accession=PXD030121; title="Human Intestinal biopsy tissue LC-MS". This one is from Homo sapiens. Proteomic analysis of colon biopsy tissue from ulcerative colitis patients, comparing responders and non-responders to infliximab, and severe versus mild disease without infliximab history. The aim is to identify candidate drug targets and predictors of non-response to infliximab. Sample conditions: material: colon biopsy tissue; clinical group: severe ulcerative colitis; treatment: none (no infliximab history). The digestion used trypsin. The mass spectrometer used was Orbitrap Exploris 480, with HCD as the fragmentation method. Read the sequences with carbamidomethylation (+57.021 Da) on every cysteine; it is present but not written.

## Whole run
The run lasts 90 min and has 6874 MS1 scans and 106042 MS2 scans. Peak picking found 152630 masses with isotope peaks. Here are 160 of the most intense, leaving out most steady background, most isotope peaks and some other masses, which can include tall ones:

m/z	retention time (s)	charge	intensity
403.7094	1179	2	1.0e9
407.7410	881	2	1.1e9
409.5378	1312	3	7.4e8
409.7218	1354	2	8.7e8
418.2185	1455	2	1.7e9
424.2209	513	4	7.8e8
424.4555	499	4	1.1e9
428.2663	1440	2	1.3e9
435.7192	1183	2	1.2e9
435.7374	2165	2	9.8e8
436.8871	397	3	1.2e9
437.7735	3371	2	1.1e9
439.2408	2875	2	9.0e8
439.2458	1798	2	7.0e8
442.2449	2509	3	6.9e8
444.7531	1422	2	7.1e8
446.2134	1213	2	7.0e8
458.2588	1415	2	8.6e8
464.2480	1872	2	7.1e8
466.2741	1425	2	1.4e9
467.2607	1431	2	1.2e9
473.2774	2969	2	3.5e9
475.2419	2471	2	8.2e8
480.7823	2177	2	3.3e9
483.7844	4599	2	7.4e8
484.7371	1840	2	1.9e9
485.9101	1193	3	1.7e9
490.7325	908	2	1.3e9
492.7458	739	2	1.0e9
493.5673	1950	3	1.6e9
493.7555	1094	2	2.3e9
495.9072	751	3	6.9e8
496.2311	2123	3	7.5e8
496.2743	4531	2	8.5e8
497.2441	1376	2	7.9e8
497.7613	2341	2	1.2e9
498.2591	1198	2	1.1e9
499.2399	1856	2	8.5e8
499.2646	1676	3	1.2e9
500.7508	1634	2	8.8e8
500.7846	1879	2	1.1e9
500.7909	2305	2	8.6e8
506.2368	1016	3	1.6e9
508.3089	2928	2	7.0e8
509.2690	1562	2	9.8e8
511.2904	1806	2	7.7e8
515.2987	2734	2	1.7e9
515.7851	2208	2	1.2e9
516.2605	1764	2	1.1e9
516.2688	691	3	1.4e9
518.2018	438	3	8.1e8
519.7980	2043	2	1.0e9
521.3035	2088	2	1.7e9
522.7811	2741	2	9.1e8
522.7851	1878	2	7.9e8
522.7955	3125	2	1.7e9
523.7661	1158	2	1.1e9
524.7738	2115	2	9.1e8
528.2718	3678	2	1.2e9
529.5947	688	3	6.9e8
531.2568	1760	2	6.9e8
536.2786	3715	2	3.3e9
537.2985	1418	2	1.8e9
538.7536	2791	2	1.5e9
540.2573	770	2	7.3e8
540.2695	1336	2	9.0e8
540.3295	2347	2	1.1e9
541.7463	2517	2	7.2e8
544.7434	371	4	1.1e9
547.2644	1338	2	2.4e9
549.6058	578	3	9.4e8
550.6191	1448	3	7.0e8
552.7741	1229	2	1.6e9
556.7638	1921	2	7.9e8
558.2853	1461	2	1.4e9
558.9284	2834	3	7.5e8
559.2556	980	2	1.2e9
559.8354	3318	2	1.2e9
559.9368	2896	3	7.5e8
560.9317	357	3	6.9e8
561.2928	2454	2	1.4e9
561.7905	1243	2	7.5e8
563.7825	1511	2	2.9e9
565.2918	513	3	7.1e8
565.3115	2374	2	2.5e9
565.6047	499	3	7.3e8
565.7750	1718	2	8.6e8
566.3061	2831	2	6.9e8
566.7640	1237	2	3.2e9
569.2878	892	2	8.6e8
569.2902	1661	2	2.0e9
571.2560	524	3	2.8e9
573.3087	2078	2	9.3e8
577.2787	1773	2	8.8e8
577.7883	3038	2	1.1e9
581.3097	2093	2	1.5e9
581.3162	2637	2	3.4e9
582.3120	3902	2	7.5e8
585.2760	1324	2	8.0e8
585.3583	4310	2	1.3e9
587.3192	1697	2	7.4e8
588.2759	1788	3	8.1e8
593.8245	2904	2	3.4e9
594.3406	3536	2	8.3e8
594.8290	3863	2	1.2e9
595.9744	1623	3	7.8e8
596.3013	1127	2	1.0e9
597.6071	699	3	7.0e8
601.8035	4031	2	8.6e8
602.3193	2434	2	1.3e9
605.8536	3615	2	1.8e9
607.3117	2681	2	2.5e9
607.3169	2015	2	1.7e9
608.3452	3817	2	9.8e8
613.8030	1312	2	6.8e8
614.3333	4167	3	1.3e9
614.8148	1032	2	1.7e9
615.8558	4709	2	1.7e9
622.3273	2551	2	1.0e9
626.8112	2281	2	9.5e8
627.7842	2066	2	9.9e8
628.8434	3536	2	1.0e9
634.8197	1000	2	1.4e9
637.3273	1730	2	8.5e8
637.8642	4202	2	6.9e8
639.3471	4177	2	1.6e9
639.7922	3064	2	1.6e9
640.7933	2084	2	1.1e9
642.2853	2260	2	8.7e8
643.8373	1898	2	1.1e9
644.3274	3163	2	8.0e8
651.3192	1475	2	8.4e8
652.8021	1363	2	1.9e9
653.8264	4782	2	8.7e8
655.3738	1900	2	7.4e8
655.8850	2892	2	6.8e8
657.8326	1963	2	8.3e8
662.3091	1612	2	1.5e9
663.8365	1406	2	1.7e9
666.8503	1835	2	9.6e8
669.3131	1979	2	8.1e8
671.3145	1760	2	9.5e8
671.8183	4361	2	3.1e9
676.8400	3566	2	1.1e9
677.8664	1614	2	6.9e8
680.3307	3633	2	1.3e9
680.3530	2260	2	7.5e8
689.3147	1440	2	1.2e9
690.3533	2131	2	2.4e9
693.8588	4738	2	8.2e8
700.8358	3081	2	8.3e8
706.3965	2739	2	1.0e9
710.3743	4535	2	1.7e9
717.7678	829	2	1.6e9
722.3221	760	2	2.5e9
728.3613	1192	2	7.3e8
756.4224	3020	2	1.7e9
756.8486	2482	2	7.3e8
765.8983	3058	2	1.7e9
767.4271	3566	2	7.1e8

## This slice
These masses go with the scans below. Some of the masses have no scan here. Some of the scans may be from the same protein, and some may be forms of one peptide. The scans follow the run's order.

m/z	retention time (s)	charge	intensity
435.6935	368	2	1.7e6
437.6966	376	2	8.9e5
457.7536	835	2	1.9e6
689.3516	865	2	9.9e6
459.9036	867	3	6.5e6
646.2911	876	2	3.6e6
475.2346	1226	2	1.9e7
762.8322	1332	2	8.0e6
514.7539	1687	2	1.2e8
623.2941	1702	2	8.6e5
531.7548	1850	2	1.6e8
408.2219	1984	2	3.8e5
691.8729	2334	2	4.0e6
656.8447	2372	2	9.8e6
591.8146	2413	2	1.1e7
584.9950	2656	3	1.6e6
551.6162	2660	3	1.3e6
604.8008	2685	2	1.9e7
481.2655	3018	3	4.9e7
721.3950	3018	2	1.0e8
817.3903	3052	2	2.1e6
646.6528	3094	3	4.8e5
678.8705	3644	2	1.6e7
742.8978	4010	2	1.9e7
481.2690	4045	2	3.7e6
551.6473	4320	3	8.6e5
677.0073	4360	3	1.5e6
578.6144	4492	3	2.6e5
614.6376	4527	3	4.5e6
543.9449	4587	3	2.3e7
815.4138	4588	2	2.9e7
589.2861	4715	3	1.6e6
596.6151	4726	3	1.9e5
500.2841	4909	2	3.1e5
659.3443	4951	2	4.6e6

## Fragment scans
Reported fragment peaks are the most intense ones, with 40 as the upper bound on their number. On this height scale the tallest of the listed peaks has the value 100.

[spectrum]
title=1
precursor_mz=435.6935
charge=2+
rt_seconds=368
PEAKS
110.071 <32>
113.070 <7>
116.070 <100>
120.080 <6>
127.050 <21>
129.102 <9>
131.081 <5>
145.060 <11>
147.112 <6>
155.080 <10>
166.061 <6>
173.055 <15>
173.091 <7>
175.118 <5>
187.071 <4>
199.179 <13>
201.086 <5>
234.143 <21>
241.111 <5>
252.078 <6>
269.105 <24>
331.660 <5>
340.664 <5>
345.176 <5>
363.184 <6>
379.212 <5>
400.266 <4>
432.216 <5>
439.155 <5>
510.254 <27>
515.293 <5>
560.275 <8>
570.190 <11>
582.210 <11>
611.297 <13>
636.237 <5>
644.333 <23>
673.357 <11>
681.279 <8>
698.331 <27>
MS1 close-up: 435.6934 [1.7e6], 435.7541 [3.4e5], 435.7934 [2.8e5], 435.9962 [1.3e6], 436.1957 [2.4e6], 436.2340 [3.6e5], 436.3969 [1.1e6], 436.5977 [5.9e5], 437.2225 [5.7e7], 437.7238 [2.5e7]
Identified fragments:
147.112,y1
234.143,y2
363.184,y3
510.254,y4
611.297,y5
698.331,y6
173.055,b2
129.102,y1-H2O
345.176,y3-H2O
340.664,y6-H2O 2+
145.060,a2
120.080,imm(F)
Rank 1: GDSTFESK
Posterior probability: 0.99
From: Fibrinogen alpha chain (FGA, P02671)

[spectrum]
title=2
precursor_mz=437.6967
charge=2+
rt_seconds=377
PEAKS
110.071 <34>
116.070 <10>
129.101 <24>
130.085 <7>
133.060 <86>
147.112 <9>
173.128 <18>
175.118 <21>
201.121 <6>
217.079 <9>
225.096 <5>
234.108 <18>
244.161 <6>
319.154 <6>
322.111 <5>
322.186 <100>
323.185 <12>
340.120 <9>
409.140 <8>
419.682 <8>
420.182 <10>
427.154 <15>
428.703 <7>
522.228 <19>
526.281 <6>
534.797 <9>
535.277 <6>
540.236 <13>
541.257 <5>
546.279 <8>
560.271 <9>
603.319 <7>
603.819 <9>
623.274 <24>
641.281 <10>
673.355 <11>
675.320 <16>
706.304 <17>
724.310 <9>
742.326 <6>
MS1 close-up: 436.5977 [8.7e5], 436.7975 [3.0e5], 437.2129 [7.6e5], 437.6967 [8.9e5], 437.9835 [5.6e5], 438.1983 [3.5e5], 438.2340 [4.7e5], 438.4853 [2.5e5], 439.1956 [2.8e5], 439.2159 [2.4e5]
Identified fragments:
133.060,y1
234.108,y2
535.277,y5
340.120,b3
427.154,b4
540.236,b5
641.281,b6
742.326,b7
217.079,y2-NH3
322.111,b3-H2O
409.140,b4-H2O
522.228,b5-H2O
623.274,b6-H2O
724.310,b7-H2O
173.128,internal-SL-CO
201.121,internal-SL
225.096,internal-SH
110.071,imm(H)
Rank 1: DSHSLTTN
Posterior probability: 0.99
From: Fibrinogen alpha chain (FGA, P02671)

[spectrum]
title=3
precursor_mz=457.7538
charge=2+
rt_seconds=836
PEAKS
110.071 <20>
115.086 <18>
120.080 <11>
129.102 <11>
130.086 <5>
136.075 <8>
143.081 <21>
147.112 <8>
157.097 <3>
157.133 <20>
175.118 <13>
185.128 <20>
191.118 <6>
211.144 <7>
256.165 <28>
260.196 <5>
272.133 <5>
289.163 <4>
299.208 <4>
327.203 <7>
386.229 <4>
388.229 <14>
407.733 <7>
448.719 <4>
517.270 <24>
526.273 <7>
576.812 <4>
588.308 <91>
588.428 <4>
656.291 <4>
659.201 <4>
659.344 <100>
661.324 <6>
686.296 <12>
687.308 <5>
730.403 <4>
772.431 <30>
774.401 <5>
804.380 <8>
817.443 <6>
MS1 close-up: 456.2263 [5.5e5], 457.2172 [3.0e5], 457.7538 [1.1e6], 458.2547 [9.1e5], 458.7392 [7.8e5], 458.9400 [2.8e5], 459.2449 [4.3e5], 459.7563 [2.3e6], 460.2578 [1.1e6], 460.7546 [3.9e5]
Identified fragments:
175.118,y1
289.163,y2
388.229,y3
517.270,y4
588.308,y5
659.344,y6
772.431,y7
143.081,b2
256.165,b3
327.203,b4
272.133,y2-NH3
115.086,a2
299.208,a4
157.133,internal-AL-CO
185.128,internal-AL
Rank 1: AALAAEVNR
Posterior probability: 0.99
From: Desmin (DES, P17661)

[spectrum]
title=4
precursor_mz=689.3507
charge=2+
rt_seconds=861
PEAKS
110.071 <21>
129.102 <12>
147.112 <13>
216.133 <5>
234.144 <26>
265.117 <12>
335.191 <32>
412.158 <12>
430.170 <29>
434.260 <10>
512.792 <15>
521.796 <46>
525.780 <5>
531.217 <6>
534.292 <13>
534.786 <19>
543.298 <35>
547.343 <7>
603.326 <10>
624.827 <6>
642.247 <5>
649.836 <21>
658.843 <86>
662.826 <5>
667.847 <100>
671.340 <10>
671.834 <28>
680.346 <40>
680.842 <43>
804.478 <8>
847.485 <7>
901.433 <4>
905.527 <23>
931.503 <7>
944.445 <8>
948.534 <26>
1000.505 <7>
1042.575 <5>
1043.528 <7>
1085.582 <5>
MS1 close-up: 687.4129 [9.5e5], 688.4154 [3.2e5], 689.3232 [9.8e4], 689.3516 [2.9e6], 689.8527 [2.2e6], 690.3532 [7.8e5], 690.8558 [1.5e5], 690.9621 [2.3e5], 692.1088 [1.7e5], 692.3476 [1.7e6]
Identified fragments:
147.112,y1
234.144,y2
335.191,y3
434.260,y4
547.343,y5
847.485,y7
948.534,y8
1085.582,y9
543.298,y9 2+
624.827,y10 2+
430.170,b3
531.217,b4
944.445,b7
129.102,y1-H2O
216.133,y2-H2O
931.503,y8-NH3
534.292,y9-H2O 2+
534.786,y9-NH3 2+
412.158,b3-H2O
642.247,b5-H2O
265.117,a2
680.346,prec-H2O 2+
680.842,prec-NH3 2+
110.071,imm(H)
Rank 1: EYHTEK(carb)LVTSK
Posterior probability: 0.90
From: Fibrinogen alpha chain (FGA, P02671)

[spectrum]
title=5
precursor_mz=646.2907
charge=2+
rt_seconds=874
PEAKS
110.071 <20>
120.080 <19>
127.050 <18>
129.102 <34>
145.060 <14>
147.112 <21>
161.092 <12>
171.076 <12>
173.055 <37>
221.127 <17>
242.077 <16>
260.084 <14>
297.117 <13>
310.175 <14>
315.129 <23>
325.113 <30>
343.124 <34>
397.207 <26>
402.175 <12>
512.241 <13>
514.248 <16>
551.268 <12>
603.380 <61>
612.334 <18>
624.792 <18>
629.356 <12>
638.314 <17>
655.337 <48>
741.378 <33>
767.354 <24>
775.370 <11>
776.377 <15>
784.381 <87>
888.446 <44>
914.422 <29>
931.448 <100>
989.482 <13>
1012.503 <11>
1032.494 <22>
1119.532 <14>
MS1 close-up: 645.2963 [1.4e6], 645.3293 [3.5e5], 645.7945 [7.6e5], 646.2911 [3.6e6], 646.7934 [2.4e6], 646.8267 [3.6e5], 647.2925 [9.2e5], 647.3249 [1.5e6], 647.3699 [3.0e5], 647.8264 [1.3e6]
Relative to scan 1, this peptide measures about 421.19 Da heavier. Shared peaks include scan 1's b2 and y1. Moved by the same mass: scan 1's y2 to 655.337 (y5 here), y3 to 784.381 (y6 here), y4 to 931.448 (y7 here), y5 to 1032.494 (y8 here), y6 to 1119.532 (y9 here).
Identified fragments:
147.112,y1
310.175,y2
397.207,y3
655.337,y5
784.381,y6
931.448,y7
1032.494,y8
1119.532,y9
173.055,b2
260.084,b3
129.102,y1-H2O
638.314,y5-NH3
767.354,y6-NH3
914.422,y7-NH3
551.268,y9-H2O 2+
242.077,b3-H2O
343.124,b4-H2O
145.060,a2
120.080,imm(F)
Rank 1: GDSTFESK(carb)SYK
Posterior probability: 0.90
From: Fibrinogen alpha chain (FGA, P02671)

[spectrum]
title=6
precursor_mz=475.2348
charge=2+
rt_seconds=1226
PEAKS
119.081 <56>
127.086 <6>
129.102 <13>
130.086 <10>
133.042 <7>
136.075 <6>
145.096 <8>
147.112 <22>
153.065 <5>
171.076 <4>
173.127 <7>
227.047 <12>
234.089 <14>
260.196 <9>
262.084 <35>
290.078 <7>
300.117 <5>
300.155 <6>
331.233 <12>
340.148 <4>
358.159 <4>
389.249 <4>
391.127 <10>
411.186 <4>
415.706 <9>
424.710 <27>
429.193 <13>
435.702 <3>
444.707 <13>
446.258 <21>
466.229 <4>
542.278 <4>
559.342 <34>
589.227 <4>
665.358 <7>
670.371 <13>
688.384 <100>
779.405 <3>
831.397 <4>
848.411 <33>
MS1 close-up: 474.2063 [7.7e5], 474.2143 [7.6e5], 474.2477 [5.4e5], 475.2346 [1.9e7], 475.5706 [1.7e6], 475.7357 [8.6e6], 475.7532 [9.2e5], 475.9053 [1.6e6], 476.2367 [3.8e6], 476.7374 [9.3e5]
Identified fragments:
147.112,y1
260.196,y2
331.233,y3
446.258,y4
559.342,y5
688.384,y6
848.411,y7
424.710,y7 2+
262.084,b2
391.127,b3
129.102,y1-H2O
130.086,y1-NH3
670.371,y6-H2O
415.706,y7-H2O 2+
234.089,a2
466.229,prec-H2O 2+
290.078,internal-CE
300.155,internal-IDA
340.148,internal-EID-H2O
358.159,internal-EID
429.193,internal-EIDA
133.042,imm(C(cam))
Rank 1: TCEIDALK
Posterior probability: 0.99
From: Desmin (DES, P17661)

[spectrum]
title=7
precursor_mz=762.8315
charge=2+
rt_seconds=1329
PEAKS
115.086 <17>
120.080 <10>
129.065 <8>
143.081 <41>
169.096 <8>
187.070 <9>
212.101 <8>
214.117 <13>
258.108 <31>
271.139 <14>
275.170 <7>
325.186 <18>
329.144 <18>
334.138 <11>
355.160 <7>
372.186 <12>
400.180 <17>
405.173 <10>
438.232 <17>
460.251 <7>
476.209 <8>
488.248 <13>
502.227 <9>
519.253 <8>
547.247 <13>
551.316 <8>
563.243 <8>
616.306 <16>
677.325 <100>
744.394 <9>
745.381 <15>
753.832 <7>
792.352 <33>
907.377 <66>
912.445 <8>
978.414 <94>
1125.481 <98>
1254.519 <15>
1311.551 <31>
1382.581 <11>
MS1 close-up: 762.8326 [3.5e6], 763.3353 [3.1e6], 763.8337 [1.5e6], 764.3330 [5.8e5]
Identified fragments:
677.325,y6
792.352,y7
907.377,y8
978.414,y9
1125.481,y10
563.243,y10 2+
1254.519,y11
1311.551,y12
1382.581,y13
143.081,b2
214.117,b3
271.139,b4
400.180,b5
547.247,b6
115.086,a2
372.186,a5
519.253,a6
753.832,prec-H2O 2+
129.065,internal-AG
187.070,internal-GE
258.108,internal-AGE
329.144,internal-AAGE
334.138,internal-GEF
405.173,internal-AGEF
120.080,imm(F)
Rank 1: AAAGEFADDPCSSVK
Posterior probability: 0.99
From: Catenin alpha-1 (CTNNA1, P35221)

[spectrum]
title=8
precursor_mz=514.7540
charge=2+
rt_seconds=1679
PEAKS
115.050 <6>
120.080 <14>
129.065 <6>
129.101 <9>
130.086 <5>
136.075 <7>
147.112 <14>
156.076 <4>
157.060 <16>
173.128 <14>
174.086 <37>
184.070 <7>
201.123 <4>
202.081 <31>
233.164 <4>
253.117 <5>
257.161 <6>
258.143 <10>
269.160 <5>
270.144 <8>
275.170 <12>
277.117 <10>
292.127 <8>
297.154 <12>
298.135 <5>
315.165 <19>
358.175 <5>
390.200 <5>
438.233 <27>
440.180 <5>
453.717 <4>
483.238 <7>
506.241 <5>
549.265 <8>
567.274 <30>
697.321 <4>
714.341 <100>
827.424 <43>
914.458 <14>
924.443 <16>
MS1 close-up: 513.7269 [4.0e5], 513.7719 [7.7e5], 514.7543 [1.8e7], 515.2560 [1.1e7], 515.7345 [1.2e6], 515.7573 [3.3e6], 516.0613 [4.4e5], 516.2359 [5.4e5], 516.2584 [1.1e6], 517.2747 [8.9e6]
Identified fragments:
147.112,y1
275.170,y2
438.233,y3
567.274,y4
714.341,y5
827.424,y6
914.458,y7
202.081,b2
315.165,b3
129.101,y1-H2O
130.086,y1-NH3
257.161,y2-H2O
258.143,y2-NH3
549.265,y4-H2O
697.321,y5-NH3
184.070,b2-H2O
297.154,b3-H2O
298.135,b3-NH3
174.086,a2
506.241,prec-NH3 2+
173.128,internal-SL-CO
201.123,internal-SL
277.117,internal-FE
292.127,internal-YQ
390.200,internal-LFE
440.180,internal-FEY
120.080,imm(F)
136.075,imm(Y)
Rank 1: NSLFEYQK
Posterior probability: 0.99
From: Fibrinogen alpha chain (FGA, P02671)

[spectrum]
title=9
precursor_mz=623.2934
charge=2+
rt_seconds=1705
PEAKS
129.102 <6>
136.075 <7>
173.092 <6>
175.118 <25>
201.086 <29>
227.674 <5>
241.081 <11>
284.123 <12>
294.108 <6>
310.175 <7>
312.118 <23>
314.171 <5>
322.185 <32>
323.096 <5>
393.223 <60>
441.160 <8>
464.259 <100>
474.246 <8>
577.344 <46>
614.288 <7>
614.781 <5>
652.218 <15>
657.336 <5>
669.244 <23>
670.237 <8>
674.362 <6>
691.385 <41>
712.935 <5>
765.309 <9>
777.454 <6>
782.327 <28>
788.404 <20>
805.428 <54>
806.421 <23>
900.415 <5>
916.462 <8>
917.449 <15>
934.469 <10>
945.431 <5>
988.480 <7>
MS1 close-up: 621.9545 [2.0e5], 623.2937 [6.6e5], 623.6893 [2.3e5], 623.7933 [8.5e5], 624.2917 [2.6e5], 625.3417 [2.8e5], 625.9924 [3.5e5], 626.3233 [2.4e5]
Identified fragments:
175.118,y1
322.185,y2
393.223,y3
464.259,y4
577.344,y5
691.385,y6
805.428,y7
934.469,y8
241.081,b2
312.118,b3
441.160,b4
669.244,b6
782.327,b7
674.362,y6-NH3
788.404,y7-NH3
916.462,y8-H2O
917.449,y8-NH3
988.480,y9-NH3
294.108,b3-H2O
652.218,b6-NH3
765.309,b7-NH3
284.123,a3
614.288,prec-H2O 2+
614.781,prec-NH3 2+
173.092,internal-EA-CO
201.086,internal-EA
Rank 1: (pyro)-EEAENNLAAFR
Posterior probability: 0.75
From: Desmin (DES, P17661), if the peptide is right

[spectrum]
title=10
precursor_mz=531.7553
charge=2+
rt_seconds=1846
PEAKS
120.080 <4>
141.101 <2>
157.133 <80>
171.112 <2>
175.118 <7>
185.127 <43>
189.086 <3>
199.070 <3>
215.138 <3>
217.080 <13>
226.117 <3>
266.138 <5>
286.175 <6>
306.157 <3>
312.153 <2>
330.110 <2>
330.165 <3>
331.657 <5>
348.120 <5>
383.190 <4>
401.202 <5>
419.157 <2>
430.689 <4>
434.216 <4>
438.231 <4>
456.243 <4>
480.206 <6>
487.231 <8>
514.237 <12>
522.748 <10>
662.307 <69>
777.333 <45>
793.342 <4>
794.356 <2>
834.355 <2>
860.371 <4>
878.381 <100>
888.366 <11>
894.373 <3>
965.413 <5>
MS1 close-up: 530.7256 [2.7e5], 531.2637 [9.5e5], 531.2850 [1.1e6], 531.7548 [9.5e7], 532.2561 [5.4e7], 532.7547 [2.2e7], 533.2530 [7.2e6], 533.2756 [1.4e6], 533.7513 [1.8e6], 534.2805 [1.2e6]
Identified fragments:
175.118,y1
306.157,y2
434.216,y3
266.138,y4 2+
662.307,y5
331.657,y5 2+
777.333,y6
878.381,y7
185.127,b2
286.175,b3
401.202,b4
860.371,y7-H2O
430.689,y7-H2O 2+
487.231,y8-H2O 2+
383.190,b4-H2O
157.133,a2
522.748,prec-H2O 2+
189.086,internal-TD-CO
199.070,internal-TD-H2O
215.138,internal-LT
217.080,internal-TD
226.117,internal-PQ
312.153,internal-LTD-H2O
330.110,internal-TDM-H2O
330.165,internal-LTD
348.120,internal-TDM
Rank 1: ALTDMPQMR
Posterior probability: 0.99
From: Fibrinogen alpha chain (FGA, P02671)

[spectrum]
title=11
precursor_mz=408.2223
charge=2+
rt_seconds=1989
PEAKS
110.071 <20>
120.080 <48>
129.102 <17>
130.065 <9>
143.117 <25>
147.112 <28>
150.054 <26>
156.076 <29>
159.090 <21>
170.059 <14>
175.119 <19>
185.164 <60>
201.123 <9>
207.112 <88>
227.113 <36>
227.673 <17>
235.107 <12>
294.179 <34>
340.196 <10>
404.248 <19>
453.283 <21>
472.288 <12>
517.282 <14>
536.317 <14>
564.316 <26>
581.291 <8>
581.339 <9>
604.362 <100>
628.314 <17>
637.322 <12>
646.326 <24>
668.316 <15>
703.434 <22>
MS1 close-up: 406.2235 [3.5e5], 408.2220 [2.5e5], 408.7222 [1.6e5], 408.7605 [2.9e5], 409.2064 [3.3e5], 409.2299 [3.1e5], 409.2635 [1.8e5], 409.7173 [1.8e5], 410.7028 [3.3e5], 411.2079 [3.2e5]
Identified fragments:
156.076,y1
227.113,y2
340.196,y3
453.283,y4
581.339,y5
235.107,b2
564.316,y5-NH3
207.112,a2
110.071,imm(H)
120.080,imm(F)
Rank 1: SFQIIAH
Posterior probability: 0.99
From: Inhibitor of nuclear factor kappa-B kinase-interacting protein (IKBIP, Q70UQ0)

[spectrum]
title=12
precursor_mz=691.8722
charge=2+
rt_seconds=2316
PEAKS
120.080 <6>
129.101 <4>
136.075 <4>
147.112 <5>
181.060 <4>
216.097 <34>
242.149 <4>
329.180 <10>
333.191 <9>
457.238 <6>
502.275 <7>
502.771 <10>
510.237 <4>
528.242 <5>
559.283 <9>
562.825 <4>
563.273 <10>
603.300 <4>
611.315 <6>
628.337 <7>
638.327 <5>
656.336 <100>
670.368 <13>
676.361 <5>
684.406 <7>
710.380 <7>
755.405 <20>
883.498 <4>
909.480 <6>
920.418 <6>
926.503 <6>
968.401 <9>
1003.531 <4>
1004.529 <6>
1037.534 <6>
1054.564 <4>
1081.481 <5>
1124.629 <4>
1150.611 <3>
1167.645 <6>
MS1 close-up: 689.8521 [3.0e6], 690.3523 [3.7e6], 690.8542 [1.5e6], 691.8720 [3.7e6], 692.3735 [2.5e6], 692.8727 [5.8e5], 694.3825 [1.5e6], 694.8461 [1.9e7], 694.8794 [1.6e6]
Identified fragments:
147.112,y1
333.191,y2
559.283,y4
656.336,y5
755.405,y6
926.503,y7
1054.564,y8
1167.645,y9
216.097,b2
329.180,b3
457.238,b4
628.337,b5
129.101,y1-H2O
638.327,y5-H2O
909.480,y7-NH3
1037.534,y8-NH3
1150.611,y9-NH3
611.315,b5-NH3
710.380,b6-NH3
242.149,internal-QL
Rank 1: SQLQK(carb)VPPEWK
Posterior probability: 0.90
From: Fibrinogen alpha chain (FGA, P02671)

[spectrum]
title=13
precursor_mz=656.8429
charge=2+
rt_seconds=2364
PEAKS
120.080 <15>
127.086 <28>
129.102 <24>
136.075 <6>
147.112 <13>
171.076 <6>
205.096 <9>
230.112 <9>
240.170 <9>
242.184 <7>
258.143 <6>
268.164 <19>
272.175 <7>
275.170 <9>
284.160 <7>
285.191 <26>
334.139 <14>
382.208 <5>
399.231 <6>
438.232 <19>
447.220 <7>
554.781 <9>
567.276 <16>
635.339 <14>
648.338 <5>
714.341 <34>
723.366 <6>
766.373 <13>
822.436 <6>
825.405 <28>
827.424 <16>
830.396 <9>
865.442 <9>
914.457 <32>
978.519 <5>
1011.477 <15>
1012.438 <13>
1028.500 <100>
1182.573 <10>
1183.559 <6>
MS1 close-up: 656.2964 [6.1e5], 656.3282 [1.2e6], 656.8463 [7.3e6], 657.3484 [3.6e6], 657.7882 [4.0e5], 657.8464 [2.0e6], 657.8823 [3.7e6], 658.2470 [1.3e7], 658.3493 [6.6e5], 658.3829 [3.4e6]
Relative to scan 8, the neutral mass is about 284.18 Da heavier. Recurring here: that scan's y1, y2, y3, y4, y5, y6 and y7.
Identified fragments:
147.112,y1
275.170,y2
438.232,y3
567.276,y4
714.341,y5
827.424,y6
914.457,y7
1028.500,y8
285.191,b2
399.231,b3
129.102,y1-H2O
258.143,y2-NH3
1011.477,y8-NH3
1182.573,y9-NH3
268.164,b2-NH3
382.208,b3-NH3
648.338,prec-NH3 2+
120.080,imm(F)
136.075,imm(Y)
Rank 1: LK(carb)NSLFEYQK
Posterior probability: 0.90
From: Fibrinogen alpha chain (FGA, P02671)

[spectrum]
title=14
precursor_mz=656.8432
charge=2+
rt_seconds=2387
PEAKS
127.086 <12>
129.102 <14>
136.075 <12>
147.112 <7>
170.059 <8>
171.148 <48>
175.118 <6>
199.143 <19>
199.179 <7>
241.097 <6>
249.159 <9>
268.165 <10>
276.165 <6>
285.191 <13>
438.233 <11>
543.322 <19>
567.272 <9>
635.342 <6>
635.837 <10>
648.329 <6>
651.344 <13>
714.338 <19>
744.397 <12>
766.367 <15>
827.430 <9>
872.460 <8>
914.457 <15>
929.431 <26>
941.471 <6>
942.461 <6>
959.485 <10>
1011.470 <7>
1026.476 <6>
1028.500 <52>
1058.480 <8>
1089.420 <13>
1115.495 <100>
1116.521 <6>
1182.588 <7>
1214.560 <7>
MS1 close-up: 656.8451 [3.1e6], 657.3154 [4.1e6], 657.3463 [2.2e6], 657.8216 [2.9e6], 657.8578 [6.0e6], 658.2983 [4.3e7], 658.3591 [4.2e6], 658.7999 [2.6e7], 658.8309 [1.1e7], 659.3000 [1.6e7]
Same precursor as scan 13 and at about the same time. The peaks in common include scan 13's b2, y1, y3, y4, y5, y6, y7 and y8.
Identified fragments:
147.112,y1
438.233,y3
567.272,y4
714.338,y5
827.430,y6
914.457,y7
1028.500,y8
285.191,b2
129.102,y1-H2O
1011.470,y8-NH3
268.165,b2-NH3
648.329,prec-NH3 2+
136.075,imm(Y)
Rank 1: LK(carb)NSLFEYQK
Posterior probability: 0.90
From: Fibrinogen alpha chain (FGA, P02671)

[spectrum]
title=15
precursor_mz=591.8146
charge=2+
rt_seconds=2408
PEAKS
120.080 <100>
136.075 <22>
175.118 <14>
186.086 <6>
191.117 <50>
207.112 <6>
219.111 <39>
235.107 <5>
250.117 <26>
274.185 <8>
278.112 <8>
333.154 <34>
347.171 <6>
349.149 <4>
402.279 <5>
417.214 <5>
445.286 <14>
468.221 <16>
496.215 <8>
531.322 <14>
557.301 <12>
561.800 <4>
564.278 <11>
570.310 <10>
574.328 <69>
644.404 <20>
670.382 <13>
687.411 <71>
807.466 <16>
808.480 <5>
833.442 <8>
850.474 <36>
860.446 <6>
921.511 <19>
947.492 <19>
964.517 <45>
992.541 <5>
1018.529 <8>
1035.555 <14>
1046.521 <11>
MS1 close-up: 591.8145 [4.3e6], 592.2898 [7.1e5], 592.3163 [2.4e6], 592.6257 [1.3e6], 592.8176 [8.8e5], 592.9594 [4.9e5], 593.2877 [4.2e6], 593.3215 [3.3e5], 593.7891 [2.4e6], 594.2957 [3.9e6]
Identified fragments:
175.118,y1
274.185,y2
445.286,y3
574.328,y4
687.411,y5
850.474,y6
964.517,y7
1035.555,y8
219.111,b2
333.154,b3
496.215,b4
557.301,y4-NH3
670.382,y5-NH3
833.442,y6-NH3
947.492,y7-NH3
1018.529,y8-NH3
191.117,a2
468.221,a4
186.086,internal-AN
250.117,internal-NY-CO
278.112,internal-NY
349.149,internal-ANY
120.080,imm(F)
136.075,imm(Y)
Rank 1: FANYIEK(carb)VR
Posterior probability: 0.90
From: Desmin (DES, P17661)

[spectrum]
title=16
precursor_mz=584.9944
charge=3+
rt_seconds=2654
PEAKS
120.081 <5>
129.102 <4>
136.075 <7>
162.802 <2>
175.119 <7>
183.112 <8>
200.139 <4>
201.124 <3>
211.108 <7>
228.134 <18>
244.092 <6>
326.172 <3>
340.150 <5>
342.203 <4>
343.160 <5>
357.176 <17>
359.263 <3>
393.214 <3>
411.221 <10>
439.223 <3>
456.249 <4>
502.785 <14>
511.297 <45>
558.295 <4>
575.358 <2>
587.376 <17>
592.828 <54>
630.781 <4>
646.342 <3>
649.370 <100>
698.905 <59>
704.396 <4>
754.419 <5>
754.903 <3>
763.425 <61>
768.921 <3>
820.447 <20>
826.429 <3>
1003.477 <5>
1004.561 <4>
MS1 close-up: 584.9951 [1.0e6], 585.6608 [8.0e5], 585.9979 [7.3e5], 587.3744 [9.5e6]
Identified fragments:
175.119,y1
558.295,y5
511.297,y9 2+
592.828,y10 2+
649.370,y11 2+
698.905,y12 2+
763.425,y13 2+
820.447,y14 2+
228.134,b2
357.176,b3
456.249,b4
754.419,b13 2+
1004.561,y9-NH3
502.785,y9-NH3 2+
211.108,b2-NH3
340.150,b3-NH3
200.139,a2
244.092,internal-NE
342.203,internal-EVL
343.160,internal-NEV
136.075,imm(Y)
Rank 1: LNEVLYPPLRPSQAR
Posterior probability: 0.99
From: 1-phosphatidylinositol 4,5-bisphosphate phosphodiesterase beta-3 (PLCB3, Q01970)

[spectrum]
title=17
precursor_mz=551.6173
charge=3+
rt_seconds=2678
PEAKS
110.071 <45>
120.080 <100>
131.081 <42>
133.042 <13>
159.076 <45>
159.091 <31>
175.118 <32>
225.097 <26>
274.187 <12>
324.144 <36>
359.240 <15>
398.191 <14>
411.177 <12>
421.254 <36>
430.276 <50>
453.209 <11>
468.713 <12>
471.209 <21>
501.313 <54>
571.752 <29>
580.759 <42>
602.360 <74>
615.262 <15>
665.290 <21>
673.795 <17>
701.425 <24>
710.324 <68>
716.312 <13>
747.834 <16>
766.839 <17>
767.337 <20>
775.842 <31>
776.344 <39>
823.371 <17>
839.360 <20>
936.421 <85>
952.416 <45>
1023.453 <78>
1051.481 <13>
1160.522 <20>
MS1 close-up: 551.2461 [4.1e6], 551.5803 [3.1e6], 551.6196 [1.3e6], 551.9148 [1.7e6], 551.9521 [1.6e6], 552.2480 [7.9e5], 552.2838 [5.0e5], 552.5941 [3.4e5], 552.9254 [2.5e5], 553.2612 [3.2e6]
Identified fragments:
175.118,y1
359.240,y3
430.276,y4
501.313,y5
602.360,y6
701.425,y7
453.209,b4
823.371,b7
952.416,b8
1051.481,b9
110.071,imm(H)
133.042,imm(C(cam))
Rank 1: LDSHPCLEVTAAALR
Posterior probability: 0.99
From: Aminopeptidase B (RNPEP, Q9H4A4)

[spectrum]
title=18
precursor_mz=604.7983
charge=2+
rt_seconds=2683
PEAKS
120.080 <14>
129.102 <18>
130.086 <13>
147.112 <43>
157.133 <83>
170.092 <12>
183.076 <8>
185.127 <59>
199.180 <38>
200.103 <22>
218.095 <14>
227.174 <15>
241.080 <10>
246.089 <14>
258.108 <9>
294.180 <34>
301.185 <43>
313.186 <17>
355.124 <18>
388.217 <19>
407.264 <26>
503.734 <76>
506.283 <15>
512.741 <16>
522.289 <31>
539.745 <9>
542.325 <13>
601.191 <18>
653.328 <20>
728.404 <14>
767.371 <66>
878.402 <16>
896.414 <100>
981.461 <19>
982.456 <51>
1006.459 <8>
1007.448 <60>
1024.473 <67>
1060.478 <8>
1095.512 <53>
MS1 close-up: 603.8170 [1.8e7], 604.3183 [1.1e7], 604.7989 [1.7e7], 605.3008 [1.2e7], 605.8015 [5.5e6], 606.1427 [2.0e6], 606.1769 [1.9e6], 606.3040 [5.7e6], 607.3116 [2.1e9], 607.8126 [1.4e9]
Identified fragments:
147.112,y1
294.180,y2
407.264,y3
522.289,y4
653.328,y5
767.371,y6
896.414,y7
1024.473,y8
512.741,y8 2+
1095.512,y9
185.127,b2
313.186,b3
129.102,y1-H2O
130.086,y1-NH3
878.402,y7-H2O
1006.459,y8-H2O
1007.448,y8-NH3
503.734,y8-H2O 2+
539.745,y9-NH3 2+
157.133,a2
200.103,internal-AQ
218.095,internal-NM-CO
246.089,internal-NM
258.108,internal-QE
120.080,imm(F)
Rank 1: LAQENMDLFK
Posterior probability: 0.99
From: Catenin alpha-1 (CTNNA1, P35221)

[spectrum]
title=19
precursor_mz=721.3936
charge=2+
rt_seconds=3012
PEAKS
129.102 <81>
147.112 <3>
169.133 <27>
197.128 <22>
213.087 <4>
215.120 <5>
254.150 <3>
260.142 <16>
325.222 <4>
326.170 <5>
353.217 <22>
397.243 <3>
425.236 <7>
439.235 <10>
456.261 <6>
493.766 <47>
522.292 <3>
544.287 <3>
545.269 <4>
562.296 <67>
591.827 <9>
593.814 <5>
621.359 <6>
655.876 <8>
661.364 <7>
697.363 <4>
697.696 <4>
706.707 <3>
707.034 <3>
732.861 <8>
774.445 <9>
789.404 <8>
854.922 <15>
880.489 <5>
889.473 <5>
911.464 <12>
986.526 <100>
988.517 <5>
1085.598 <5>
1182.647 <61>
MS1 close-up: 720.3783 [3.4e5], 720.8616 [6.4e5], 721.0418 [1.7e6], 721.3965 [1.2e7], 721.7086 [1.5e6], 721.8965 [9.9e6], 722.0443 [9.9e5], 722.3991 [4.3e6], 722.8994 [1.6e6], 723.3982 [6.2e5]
Identified fragments:
147.112,y1
562.296,y5
661.364,y6
774.445,y7
889.473,y8
986.526,y9
493.766,y9 2+
1085.598,y10
1182.647,y11
591.827,y11 2+
655.876,y12 2+
260.142,b2
456.261,b4
880.489,b8
129.102,y1-H2O
545.269,y5-NH3
439.235,b4-NH3
169.133,internal-PV-CO
197.128,internal-PV
213.087,internal-PD
254.150,internal-VPG
325.222,internal-KPV
326.170,internal-PDL
425.236,internal-VPDL
522.292,internal-PVPDL
621.359,internal-PVPDLV
Rank 1: MKPVPDLVPGNFK
Posterior probability: 0.99
From: Fibrinogen alpha chain (FGA, P02671)

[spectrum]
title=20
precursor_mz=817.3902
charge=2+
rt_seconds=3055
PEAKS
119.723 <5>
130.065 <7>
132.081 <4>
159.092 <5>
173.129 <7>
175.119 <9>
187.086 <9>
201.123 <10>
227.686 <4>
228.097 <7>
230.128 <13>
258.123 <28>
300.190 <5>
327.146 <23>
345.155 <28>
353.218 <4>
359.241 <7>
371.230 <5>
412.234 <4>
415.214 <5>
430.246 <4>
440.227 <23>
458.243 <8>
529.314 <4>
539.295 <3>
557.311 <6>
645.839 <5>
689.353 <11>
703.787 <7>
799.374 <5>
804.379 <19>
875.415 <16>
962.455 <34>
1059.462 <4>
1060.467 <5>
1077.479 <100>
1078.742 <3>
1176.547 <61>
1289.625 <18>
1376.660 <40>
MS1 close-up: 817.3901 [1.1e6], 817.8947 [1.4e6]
Identified fragments:
175.119,y1
359.241,y3
689.353,y6
804.379,y7
875.415,y8
962.455,y9
1077.479,y10
1176.547,y11
1289.625,y12
1376.660,y13
258.123,b2
345.155,b3
458.243,b4
557.311,b5
1059.462,b10
1060.467,y10-NH3
327.146,b3-H2O
440.227,b4-H2O
539.295,b5-H2O
230.128,a2
430.246,a4
529.314,a5
173.129,internal-SL-CO
201.123,internal-SL
300.190,internal-SLV
415.214,internal-SLVD
159.092,imm(W)
Rank 1: AWSLVDSADNSEAIR
Posterior probability: 0.99
From: Aftiphilin (AFTPH, Q6ULP2)

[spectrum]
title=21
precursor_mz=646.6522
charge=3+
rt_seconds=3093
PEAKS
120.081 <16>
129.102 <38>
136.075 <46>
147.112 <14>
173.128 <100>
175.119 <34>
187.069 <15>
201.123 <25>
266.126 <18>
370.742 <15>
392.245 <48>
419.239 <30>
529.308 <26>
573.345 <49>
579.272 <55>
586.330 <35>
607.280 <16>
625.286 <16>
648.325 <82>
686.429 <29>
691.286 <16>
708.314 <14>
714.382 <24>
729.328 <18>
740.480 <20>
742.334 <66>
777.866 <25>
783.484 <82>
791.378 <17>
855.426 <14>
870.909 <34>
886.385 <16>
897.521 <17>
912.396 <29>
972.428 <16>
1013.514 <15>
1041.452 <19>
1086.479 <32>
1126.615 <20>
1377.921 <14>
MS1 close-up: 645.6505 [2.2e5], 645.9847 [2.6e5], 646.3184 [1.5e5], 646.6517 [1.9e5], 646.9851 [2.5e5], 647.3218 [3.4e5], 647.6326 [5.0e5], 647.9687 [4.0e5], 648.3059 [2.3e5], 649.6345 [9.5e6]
Identified fragments:
175.119,y1
573.345,y4
686.429,y5
783.484,y6
392.245,y6 2+
897.521,y7
266.126,b2
912.396,b8
708.314,b6-H2O
Rank 1: QHMDITGEENPLNK(carb)LR
Posterior probability: 0.90
From: Aminopeptidase B (RNPEP, Q9H4A4)

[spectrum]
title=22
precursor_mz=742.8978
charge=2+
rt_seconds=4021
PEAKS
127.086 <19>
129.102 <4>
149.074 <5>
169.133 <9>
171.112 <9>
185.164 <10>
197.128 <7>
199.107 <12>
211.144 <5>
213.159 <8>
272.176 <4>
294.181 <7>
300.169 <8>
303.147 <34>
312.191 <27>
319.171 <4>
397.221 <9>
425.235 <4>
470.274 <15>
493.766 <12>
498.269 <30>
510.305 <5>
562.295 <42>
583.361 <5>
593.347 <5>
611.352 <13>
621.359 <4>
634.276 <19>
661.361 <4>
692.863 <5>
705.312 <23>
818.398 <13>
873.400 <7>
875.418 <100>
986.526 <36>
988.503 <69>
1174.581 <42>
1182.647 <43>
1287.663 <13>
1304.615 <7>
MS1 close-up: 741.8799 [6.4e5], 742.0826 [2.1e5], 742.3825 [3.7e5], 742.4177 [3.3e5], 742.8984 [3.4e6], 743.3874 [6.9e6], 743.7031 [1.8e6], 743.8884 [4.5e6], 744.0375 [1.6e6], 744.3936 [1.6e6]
Identified fragments:
294.181,y2
562.295,y5
661.361,y6
986.526,y9
493.766,y9 2+
1182.647,y11
303.147,b2
129.102,y1-H2O
1174.581,b11-NH3
425.235,internal-VPDL
621.359,internal-PVPDLV
Rank 1: MK(carb)PVPDLVPGNFK
Posterior probability: 0.40
From: Fibrinogen alpha chain (FGA, P02671), if the peptide is right

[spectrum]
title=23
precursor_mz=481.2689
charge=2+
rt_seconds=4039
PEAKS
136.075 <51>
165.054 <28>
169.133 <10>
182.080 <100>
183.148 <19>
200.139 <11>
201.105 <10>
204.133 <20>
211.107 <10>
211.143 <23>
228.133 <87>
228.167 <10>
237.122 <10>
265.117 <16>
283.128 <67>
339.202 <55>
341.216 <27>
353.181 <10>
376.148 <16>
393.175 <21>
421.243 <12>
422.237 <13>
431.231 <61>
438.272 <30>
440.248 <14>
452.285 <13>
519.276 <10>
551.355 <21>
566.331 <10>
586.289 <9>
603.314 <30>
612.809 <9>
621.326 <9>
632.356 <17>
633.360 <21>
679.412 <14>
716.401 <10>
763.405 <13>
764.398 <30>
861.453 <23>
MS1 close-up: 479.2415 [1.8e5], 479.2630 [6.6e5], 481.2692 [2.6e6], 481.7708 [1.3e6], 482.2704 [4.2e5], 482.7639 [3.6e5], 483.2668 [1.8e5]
Identified fragments:
182.080,y1
283.128,y2
621.326,y5
228.133,b2
341.216,b3
438.272,b4
551.355,b5
679.412,b6
265.117,y2-H2O
393.175,y3-H2O
603.314,y5-H2O
716.401,y6-H2O
211.107,b2-NH3
421.243,b4-NH3
200.139,a2
183.148,internal-LP-CO
211.143,internal-LP
339.202,internal-PIQ
440.248,internal-PIQT
452.285,internal-LPIQ
136.075,imm(Y)
Rank 1: INLPIQTY
Posterior probability: 0.99
From: Desmin (DES, P17661)

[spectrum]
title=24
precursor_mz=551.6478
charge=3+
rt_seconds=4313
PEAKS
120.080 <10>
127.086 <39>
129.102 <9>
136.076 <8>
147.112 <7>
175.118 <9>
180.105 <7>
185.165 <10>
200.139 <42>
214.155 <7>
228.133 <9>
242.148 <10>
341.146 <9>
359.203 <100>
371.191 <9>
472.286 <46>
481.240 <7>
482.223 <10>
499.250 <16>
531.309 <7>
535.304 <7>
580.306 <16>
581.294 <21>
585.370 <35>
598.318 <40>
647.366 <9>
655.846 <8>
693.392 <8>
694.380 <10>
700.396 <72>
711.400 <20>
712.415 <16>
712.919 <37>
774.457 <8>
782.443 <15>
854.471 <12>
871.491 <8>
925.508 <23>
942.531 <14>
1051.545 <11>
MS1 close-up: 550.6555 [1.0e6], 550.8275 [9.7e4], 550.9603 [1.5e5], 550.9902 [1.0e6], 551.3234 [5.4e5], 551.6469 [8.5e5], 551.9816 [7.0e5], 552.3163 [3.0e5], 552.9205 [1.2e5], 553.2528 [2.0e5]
Identified fragments:
175.118,y1
359.203,y3
180.105,y3 2+
472.286,y4
585.370,y5
700.396,y6
871.491,y7
942.531,y8
242.148,b2
371.191,b3
499.250,b4
598.318,b5
711.400,b6
782.443,b7
228.133,y4-NH3 2+
854.471,y7-NH3
925.508,y8-NH3
481.240,b4-H2O
482.223,b4-NH3
580.306,b5-H2O
581.294,b5-NH3
693.392,b6-H2O
694.380,b6-NH3
1051.545,b9-NH3
214.155,a2
Rank 1: QLEQVIAK(carb)DLLPSR
Posterior probability: 0.90
From: Fibrinogen alpha chain (FGA, P02671)

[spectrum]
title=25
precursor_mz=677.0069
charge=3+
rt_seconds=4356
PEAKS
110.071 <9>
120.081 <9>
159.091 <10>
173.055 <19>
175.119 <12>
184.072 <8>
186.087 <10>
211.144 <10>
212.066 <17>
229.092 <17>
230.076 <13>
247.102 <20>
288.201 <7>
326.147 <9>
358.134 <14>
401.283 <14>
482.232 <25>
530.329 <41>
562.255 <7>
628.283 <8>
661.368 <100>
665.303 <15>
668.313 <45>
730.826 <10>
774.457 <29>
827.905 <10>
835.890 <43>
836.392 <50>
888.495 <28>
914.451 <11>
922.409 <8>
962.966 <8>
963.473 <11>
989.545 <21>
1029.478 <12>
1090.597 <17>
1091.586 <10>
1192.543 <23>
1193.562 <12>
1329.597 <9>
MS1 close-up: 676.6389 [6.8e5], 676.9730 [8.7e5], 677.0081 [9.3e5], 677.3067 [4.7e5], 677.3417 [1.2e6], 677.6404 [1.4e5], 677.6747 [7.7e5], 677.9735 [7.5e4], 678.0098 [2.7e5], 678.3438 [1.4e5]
Identified fragments:
175.119,y1
288.201,y2
401.283,y3
530.329,y4
661.368,y5
774.457,y6
888.495,y7
989.545,y8
1090.597,y9
229.092,b2
628.283,b11 2+
212.066,b2-NH3
922.409,b8-NH3
562.255,b10-H2O 2+
110.071,imm(H)
Rank 1: NNK(carb)DSHSLTTNIMEILR
Posterior probability: 0.90
From: Fibrinogen alpha chain (FGA, P02671)

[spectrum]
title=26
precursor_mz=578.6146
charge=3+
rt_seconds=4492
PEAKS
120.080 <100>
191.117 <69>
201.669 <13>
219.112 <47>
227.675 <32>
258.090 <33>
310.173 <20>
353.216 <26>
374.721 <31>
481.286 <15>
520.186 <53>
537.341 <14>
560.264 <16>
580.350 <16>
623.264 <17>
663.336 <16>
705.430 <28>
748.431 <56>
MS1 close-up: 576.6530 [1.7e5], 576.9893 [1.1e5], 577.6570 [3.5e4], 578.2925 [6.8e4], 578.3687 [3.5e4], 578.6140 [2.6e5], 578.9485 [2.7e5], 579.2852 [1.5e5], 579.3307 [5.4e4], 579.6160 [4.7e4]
Identified fragments:
310.173,y2
481.286,y3
580.350,y4
748.431,y6
374.721,y6 2+
219.112,b2
623.264,b5
191.117,a2
258.090,internal-PC
520.186,internal-PCFD
120.080,imm(F)
Rank 1: AFFPCFDTPAVK(carb)YK
Posterior probability: 0.40
From: Aminopeptidase B (RNPEP, Q9H4A4), if the peptide is right

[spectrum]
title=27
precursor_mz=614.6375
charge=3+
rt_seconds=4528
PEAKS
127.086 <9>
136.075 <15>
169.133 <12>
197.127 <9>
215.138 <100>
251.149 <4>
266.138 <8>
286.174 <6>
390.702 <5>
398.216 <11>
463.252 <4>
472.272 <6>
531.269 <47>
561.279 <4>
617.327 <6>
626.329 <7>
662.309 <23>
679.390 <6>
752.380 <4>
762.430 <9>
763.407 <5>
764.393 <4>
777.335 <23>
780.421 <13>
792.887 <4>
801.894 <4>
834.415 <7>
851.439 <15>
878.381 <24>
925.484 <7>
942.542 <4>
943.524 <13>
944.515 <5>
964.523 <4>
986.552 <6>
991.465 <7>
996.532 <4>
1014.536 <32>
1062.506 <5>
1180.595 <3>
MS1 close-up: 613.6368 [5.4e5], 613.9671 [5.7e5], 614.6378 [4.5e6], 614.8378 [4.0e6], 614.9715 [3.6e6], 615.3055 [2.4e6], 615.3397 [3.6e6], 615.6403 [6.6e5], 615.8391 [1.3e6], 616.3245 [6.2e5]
Relative to scan 10, this peptide measures about 779.39 Da heavier. Shared peaks include scan 10's y4 2+, y5, y6 and y7. Shifted by that mass: scan 10's b2 to 964.523 (b8 here), b4 to 1180.595 (b10 here).
Identified fragments:
531.269,y4
266.138,y4 2+
662.309,y5
777.335,y6
878.381,y7
991.465,y8
1062.506,y9
197.127,b2
390.702,b6 2+
851.439,b7
964.523,b8
1180.595,b10
169.133,a2
215.138,internal-LT
286.174,internal-ALT
Rank 1: VPPEWK(carb)ALTDMPQMR
Posterior probability: 0.70
Also possible: (carb)-VPPEWKALTDMPQMR, probability 0.15
Positional isomers that this scan does not fully resolve.
From: Fibrinogen alpha chain (FGA, P02671)

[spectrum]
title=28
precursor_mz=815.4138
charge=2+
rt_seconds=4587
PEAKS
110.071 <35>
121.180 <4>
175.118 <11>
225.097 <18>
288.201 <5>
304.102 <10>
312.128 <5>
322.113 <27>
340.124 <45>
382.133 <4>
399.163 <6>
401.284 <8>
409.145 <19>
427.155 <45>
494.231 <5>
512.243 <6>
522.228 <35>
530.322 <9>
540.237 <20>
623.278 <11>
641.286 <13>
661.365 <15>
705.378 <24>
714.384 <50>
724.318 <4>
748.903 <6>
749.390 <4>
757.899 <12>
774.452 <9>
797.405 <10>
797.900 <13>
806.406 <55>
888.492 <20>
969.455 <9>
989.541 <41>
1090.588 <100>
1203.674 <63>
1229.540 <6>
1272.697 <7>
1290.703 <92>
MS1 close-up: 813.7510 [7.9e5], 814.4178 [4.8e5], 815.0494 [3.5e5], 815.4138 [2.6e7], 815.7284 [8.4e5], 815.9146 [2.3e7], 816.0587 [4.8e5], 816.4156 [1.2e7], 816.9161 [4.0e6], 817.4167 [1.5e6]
Compared with scan 2, the neutral mass is about 755.43 Da heavier. Recurring here: that scan's b3, b4, b5 and b6. Moved by the same mass: scan 2's y1 to 888.492 (y7 here), y2 to 989.541 (y8 here), y5 to 1290.703 (y11 here).
Identified fragments:
175.118,y1
288.201,y2
401.284,y3
530.322,y4
661.365,y5
774.452,y6
888.492,y7
989.541,y8
1090.588,y9
1203.674,y10
1290.703,y11
714.384,y12 2+
757.899,y13 2+
340.124,b3
427.155,b4
540.237,b5
641.286,b6
969.455,b9
1229.540,b11
1272.697,y11-H2O
705.378,y12-H2O 2+
749.390,y13-NH3 2+
322.113,b3-H2O
409.145,b4-H2O
522.228,b5-H2O
623.278,b6-H2O
724.318,b7-H2O
312.128,a3
399.163,a4
512.243,a5
806.406,prec-H2O 2+
225.097,internal-SH
110.071,imm(H)
Rank 1: DSHSLTTNIMEILR
Posterior probability: 0.99
From: Fibrinogen alpha chain (FGA, P02671)

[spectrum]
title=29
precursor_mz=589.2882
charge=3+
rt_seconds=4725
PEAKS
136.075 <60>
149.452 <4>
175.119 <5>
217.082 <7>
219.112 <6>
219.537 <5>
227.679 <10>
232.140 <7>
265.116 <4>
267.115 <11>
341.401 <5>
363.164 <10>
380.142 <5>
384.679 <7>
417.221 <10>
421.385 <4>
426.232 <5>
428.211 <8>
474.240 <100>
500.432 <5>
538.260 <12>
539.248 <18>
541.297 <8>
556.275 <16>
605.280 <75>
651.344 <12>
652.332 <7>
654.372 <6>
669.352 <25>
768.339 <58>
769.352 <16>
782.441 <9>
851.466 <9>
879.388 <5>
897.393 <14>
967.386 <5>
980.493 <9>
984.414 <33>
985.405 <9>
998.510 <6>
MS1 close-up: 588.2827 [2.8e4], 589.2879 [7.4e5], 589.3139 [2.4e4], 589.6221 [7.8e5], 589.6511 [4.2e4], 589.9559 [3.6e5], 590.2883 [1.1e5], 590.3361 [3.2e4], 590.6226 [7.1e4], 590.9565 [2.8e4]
Identified fragments:
175.119,y1
232.140,y2
417.221,y4
474.240,y5
605.280,y6
768.339,y7
384.679,y7 2+
897.393,y8
984.414,y9
556.275,b5
669.352,b6
782.441,b7
998.510,b9
879.388,y8-H2O
967.386,y9-NH3
538.260,b5-H2O
539.248,b5-NH3
651.344,b6-H2O
652.332,b6-NH3
851.466,b8-H2O
980.493,b9-H2O
217.082,internal-SE
380.142,internal-SEY
428.211,internal-ALQD
136.075,imm(Y)
Rank 1: QALQDLLSEYMGNAGR
Posterior probability: 0.99
From: Catenin alpha-1 (CTNNA1, P35221)

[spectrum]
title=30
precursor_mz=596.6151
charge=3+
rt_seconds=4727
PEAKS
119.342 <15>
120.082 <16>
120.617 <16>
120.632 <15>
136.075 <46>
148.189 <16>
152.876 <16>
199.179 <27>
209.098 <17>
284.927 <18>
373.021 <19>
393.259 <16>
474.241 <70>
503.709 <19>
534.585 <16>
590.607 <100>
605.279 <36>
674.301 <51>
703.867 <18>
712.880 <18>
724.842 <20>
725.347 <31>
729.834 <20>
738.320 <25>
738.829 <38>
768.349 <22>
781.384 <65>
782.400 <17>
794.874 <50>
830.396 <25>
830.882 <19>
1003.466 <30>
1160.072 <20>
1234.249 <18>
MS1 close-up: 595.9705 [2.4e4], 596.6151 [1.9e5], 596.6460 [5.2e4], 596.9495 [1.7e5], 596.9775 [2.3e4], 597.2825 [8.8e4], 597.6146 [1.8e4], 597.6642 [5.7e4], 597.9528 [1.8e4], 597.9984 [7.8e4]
Relative to scan 29, this peptide measures about 21.98 Da heavier. Recurring here: that scan's y5, y6 and y7.
Identified fragments:
474.241,y5
605.279,y6
768.349,y7
503.709,y9 2+
674.301,y12 2+
738.320,y13 2+
794.874,y14 2+
830.396,y15 2+
1003.466,b9-NH3
590.607,prec-H2O 3+
136.075,imm(Y)
Rank 1: QALQDLLSEYMGNAGR and a sodium ion in place of a proton (+21.982 Da), position not fixed by the fragments
Posterior probability: 0.90
From: Catenin alpha-1 (CTNNA1, P35221)

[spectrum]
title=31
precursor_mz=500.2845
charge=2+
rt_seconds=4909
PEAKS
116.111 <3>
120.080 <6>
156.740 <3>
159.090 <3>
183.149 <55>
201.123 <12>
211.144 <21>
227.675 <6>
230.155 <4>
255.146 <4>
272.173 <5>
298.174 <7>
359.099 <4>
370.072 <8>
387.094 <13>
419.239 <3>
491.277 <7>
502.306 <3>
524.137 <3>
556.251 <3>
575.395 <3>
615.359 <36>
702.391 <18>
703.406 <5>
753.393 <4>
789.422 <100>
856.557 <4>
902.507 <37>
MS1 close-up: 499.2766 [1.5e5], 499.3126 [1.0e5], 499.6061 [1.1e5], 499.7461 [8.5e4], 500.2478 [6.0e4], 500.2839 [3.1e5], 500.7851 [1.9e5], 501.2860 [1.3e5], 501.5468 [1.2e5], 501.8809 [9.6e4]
Identified fragments:
272.173,y2
419.239,y3
615.359,y5
702.391,y6
789.422,y7
902.507,y8
211.144,b2
298.174,b3
255.146,y2-NH3
183.149,a2
491.277,prec-H2O 2+
201.123,internal-LS
120.080,imm(F)
Rank 1: PLSSPVFPR
Posterior probability: 0.99
From: Desmin (DES, P17661)

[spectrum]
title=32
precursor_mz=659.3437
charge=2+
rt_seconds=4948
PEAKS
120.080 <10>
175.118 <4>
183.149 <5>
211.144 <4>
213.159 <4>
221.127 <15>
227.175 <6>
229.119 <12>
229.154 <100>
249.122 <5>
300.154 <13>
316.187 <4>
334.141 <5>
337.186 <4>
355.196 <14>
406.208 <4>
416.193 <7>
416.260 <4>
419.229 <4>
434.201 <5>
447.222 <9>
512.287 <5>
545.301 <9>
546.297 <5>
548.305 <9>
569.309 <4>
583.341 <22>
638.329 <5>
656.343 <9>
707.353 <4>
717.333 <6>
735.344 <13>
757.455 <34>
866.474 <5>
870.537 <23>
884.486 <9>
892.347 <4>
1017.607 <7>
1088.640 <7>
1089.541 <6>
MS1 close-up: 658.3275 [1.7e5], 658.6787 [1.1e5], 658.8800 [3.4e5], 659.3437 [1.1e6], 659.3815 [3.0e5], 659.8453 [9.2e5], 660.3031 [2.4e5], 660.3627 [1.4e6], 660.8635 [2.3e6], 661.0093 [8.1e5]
Identified fragments:
229.154,y2
316.187,y3
583.341,y6
884.486,y9
249.122,b2
434.201,b5
735.344,b8
1089.541,b12
211.144,y2-H2O
355.196,y4-H2O
866.474,y9-H2O
416.193,b5-H2O
717.333,b8-H2O
221.127,a2
406.208,a5
707.353,a8
512.287,internal-PGFPL
569.309,internal-PGFPLG
120.080,imm(F)
Rank 1: TFGGAPGFPLGSPL
Posterior probability: 0.90
From: Desmin (DES, P17661)

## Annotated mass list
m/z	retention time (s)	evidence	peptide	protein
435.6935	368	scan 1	GDSTFESK	FGA
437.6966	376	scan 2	DSHSLTTN	FGA
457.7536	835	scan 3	AALAAEVNR	DES
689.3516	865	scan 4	EYHTEK(carb)LVTSK	FGA
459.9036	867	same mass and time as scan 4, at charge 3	EYHTEK(carb)LVTSK	FGA
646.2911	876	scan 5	GDSTFESK(carb)SYK	FGA
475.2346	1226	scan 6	TCEIDALK	DES
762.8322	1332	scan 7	AAAGEFADDPCSSVK	CTNNA1
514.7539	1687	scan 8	NSLFEYQK	FGA
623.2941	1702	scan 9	(pyro)-EEAENNLAAFR (uncertain)	DES, if the peptide is right
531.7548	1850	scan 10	ALTDMPQMR	FGA
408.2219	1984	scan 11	SFQIIAH	IKBIP
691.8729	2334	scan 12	SQLQK(carb)VPPEWK	FGA
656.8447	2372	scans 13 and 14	LK(carb)NSLFEYQK	FGA
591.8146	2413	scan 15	FANYIEK(carb)VR	DES
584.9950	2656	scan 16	LNEVLYPPLRPSQAR	PLCB3
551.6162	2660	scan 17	LDSHPCLEVTAAALR	RNPEP
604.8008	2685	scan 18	LAQENMDLFK	CTNNA1
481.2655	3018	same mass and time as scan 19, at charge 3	MKPVPDLVPGNFK	FGA
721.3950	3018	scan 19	MKPVPDLVPGNFK	FGA
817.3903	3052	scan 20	AWSLVDSADNSEAIR	AFTPH
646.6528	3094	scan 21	QHMDITGEENPLNK(carb)LR	RNPEP
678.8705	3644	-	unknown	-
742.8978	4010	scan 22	MK(carb)PVPDLVPGNFK (only a guess)	FGA, if the peptide is right
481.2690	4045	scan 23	INLPIQTY	DES
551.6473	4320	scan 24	QLEQVIAK(carb)DLLPSR	FGA
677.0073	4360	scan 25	NNK(carb)DSHSLTTNIMEILR	FGA
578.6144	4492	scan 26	AFFPCFDTPAVK(carb)YK (only a guess)	RNPEP, if the peptide is right
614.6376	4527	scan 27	VPPEWK(carb)ALTDMPQMR (site uncertain)	FGA
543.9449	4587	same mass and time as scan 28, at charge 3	DSHSLTTNIMEILR	FGA
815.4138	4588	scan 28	DSHSLTTNIMEILR	FGA
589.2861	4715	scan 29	QALQDLLSEYMGNAGR	CTNNA1
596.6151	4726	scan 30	QALQDLLSEYMGNAGR and a sodium ion in place of a proton (+21.982 Da), position not fixed by the fragments	CTNNA1
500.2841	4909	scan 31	PLSSPVFPR	DES
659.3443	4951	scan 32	TFGGAPGFPLGSPL	DES

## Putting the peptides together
- Scans 1, 2, 4, 5, 8, 10, 12, 13, 14, 19, 24, 25, 27 and 28: 13 peptides of Fibrinogen alpha chain (FGA, P02671). These scans cover residues 88-114, 203-216, 226-258, 427-437 and 592-602 of its 866 residues. Scan 22 may belong here too.
- Scans 3, 6, 15, 23, 31 and 32: 6 peptides of Desmin (DES, P17661). These scans cover residues 17-37, 119-127, 134-142, 332-339 and 416-423 of its 470 residues. Scan 9 may belong here too.
- Scans 7, 18, 29 and 30: 3 peptides of Catenin alpha-1 (CTNNA1, P35221). These scans cover residues 106-120, 342-357 and 479-488 of its 906 residues.
- Scans 17 and 21: 2 peptides of Aminopeptidase B (RNPEP, Q9H4A4). These scans cover residues 80-94 and 381-396 of its 650 residues. Scan 26 may belong here too.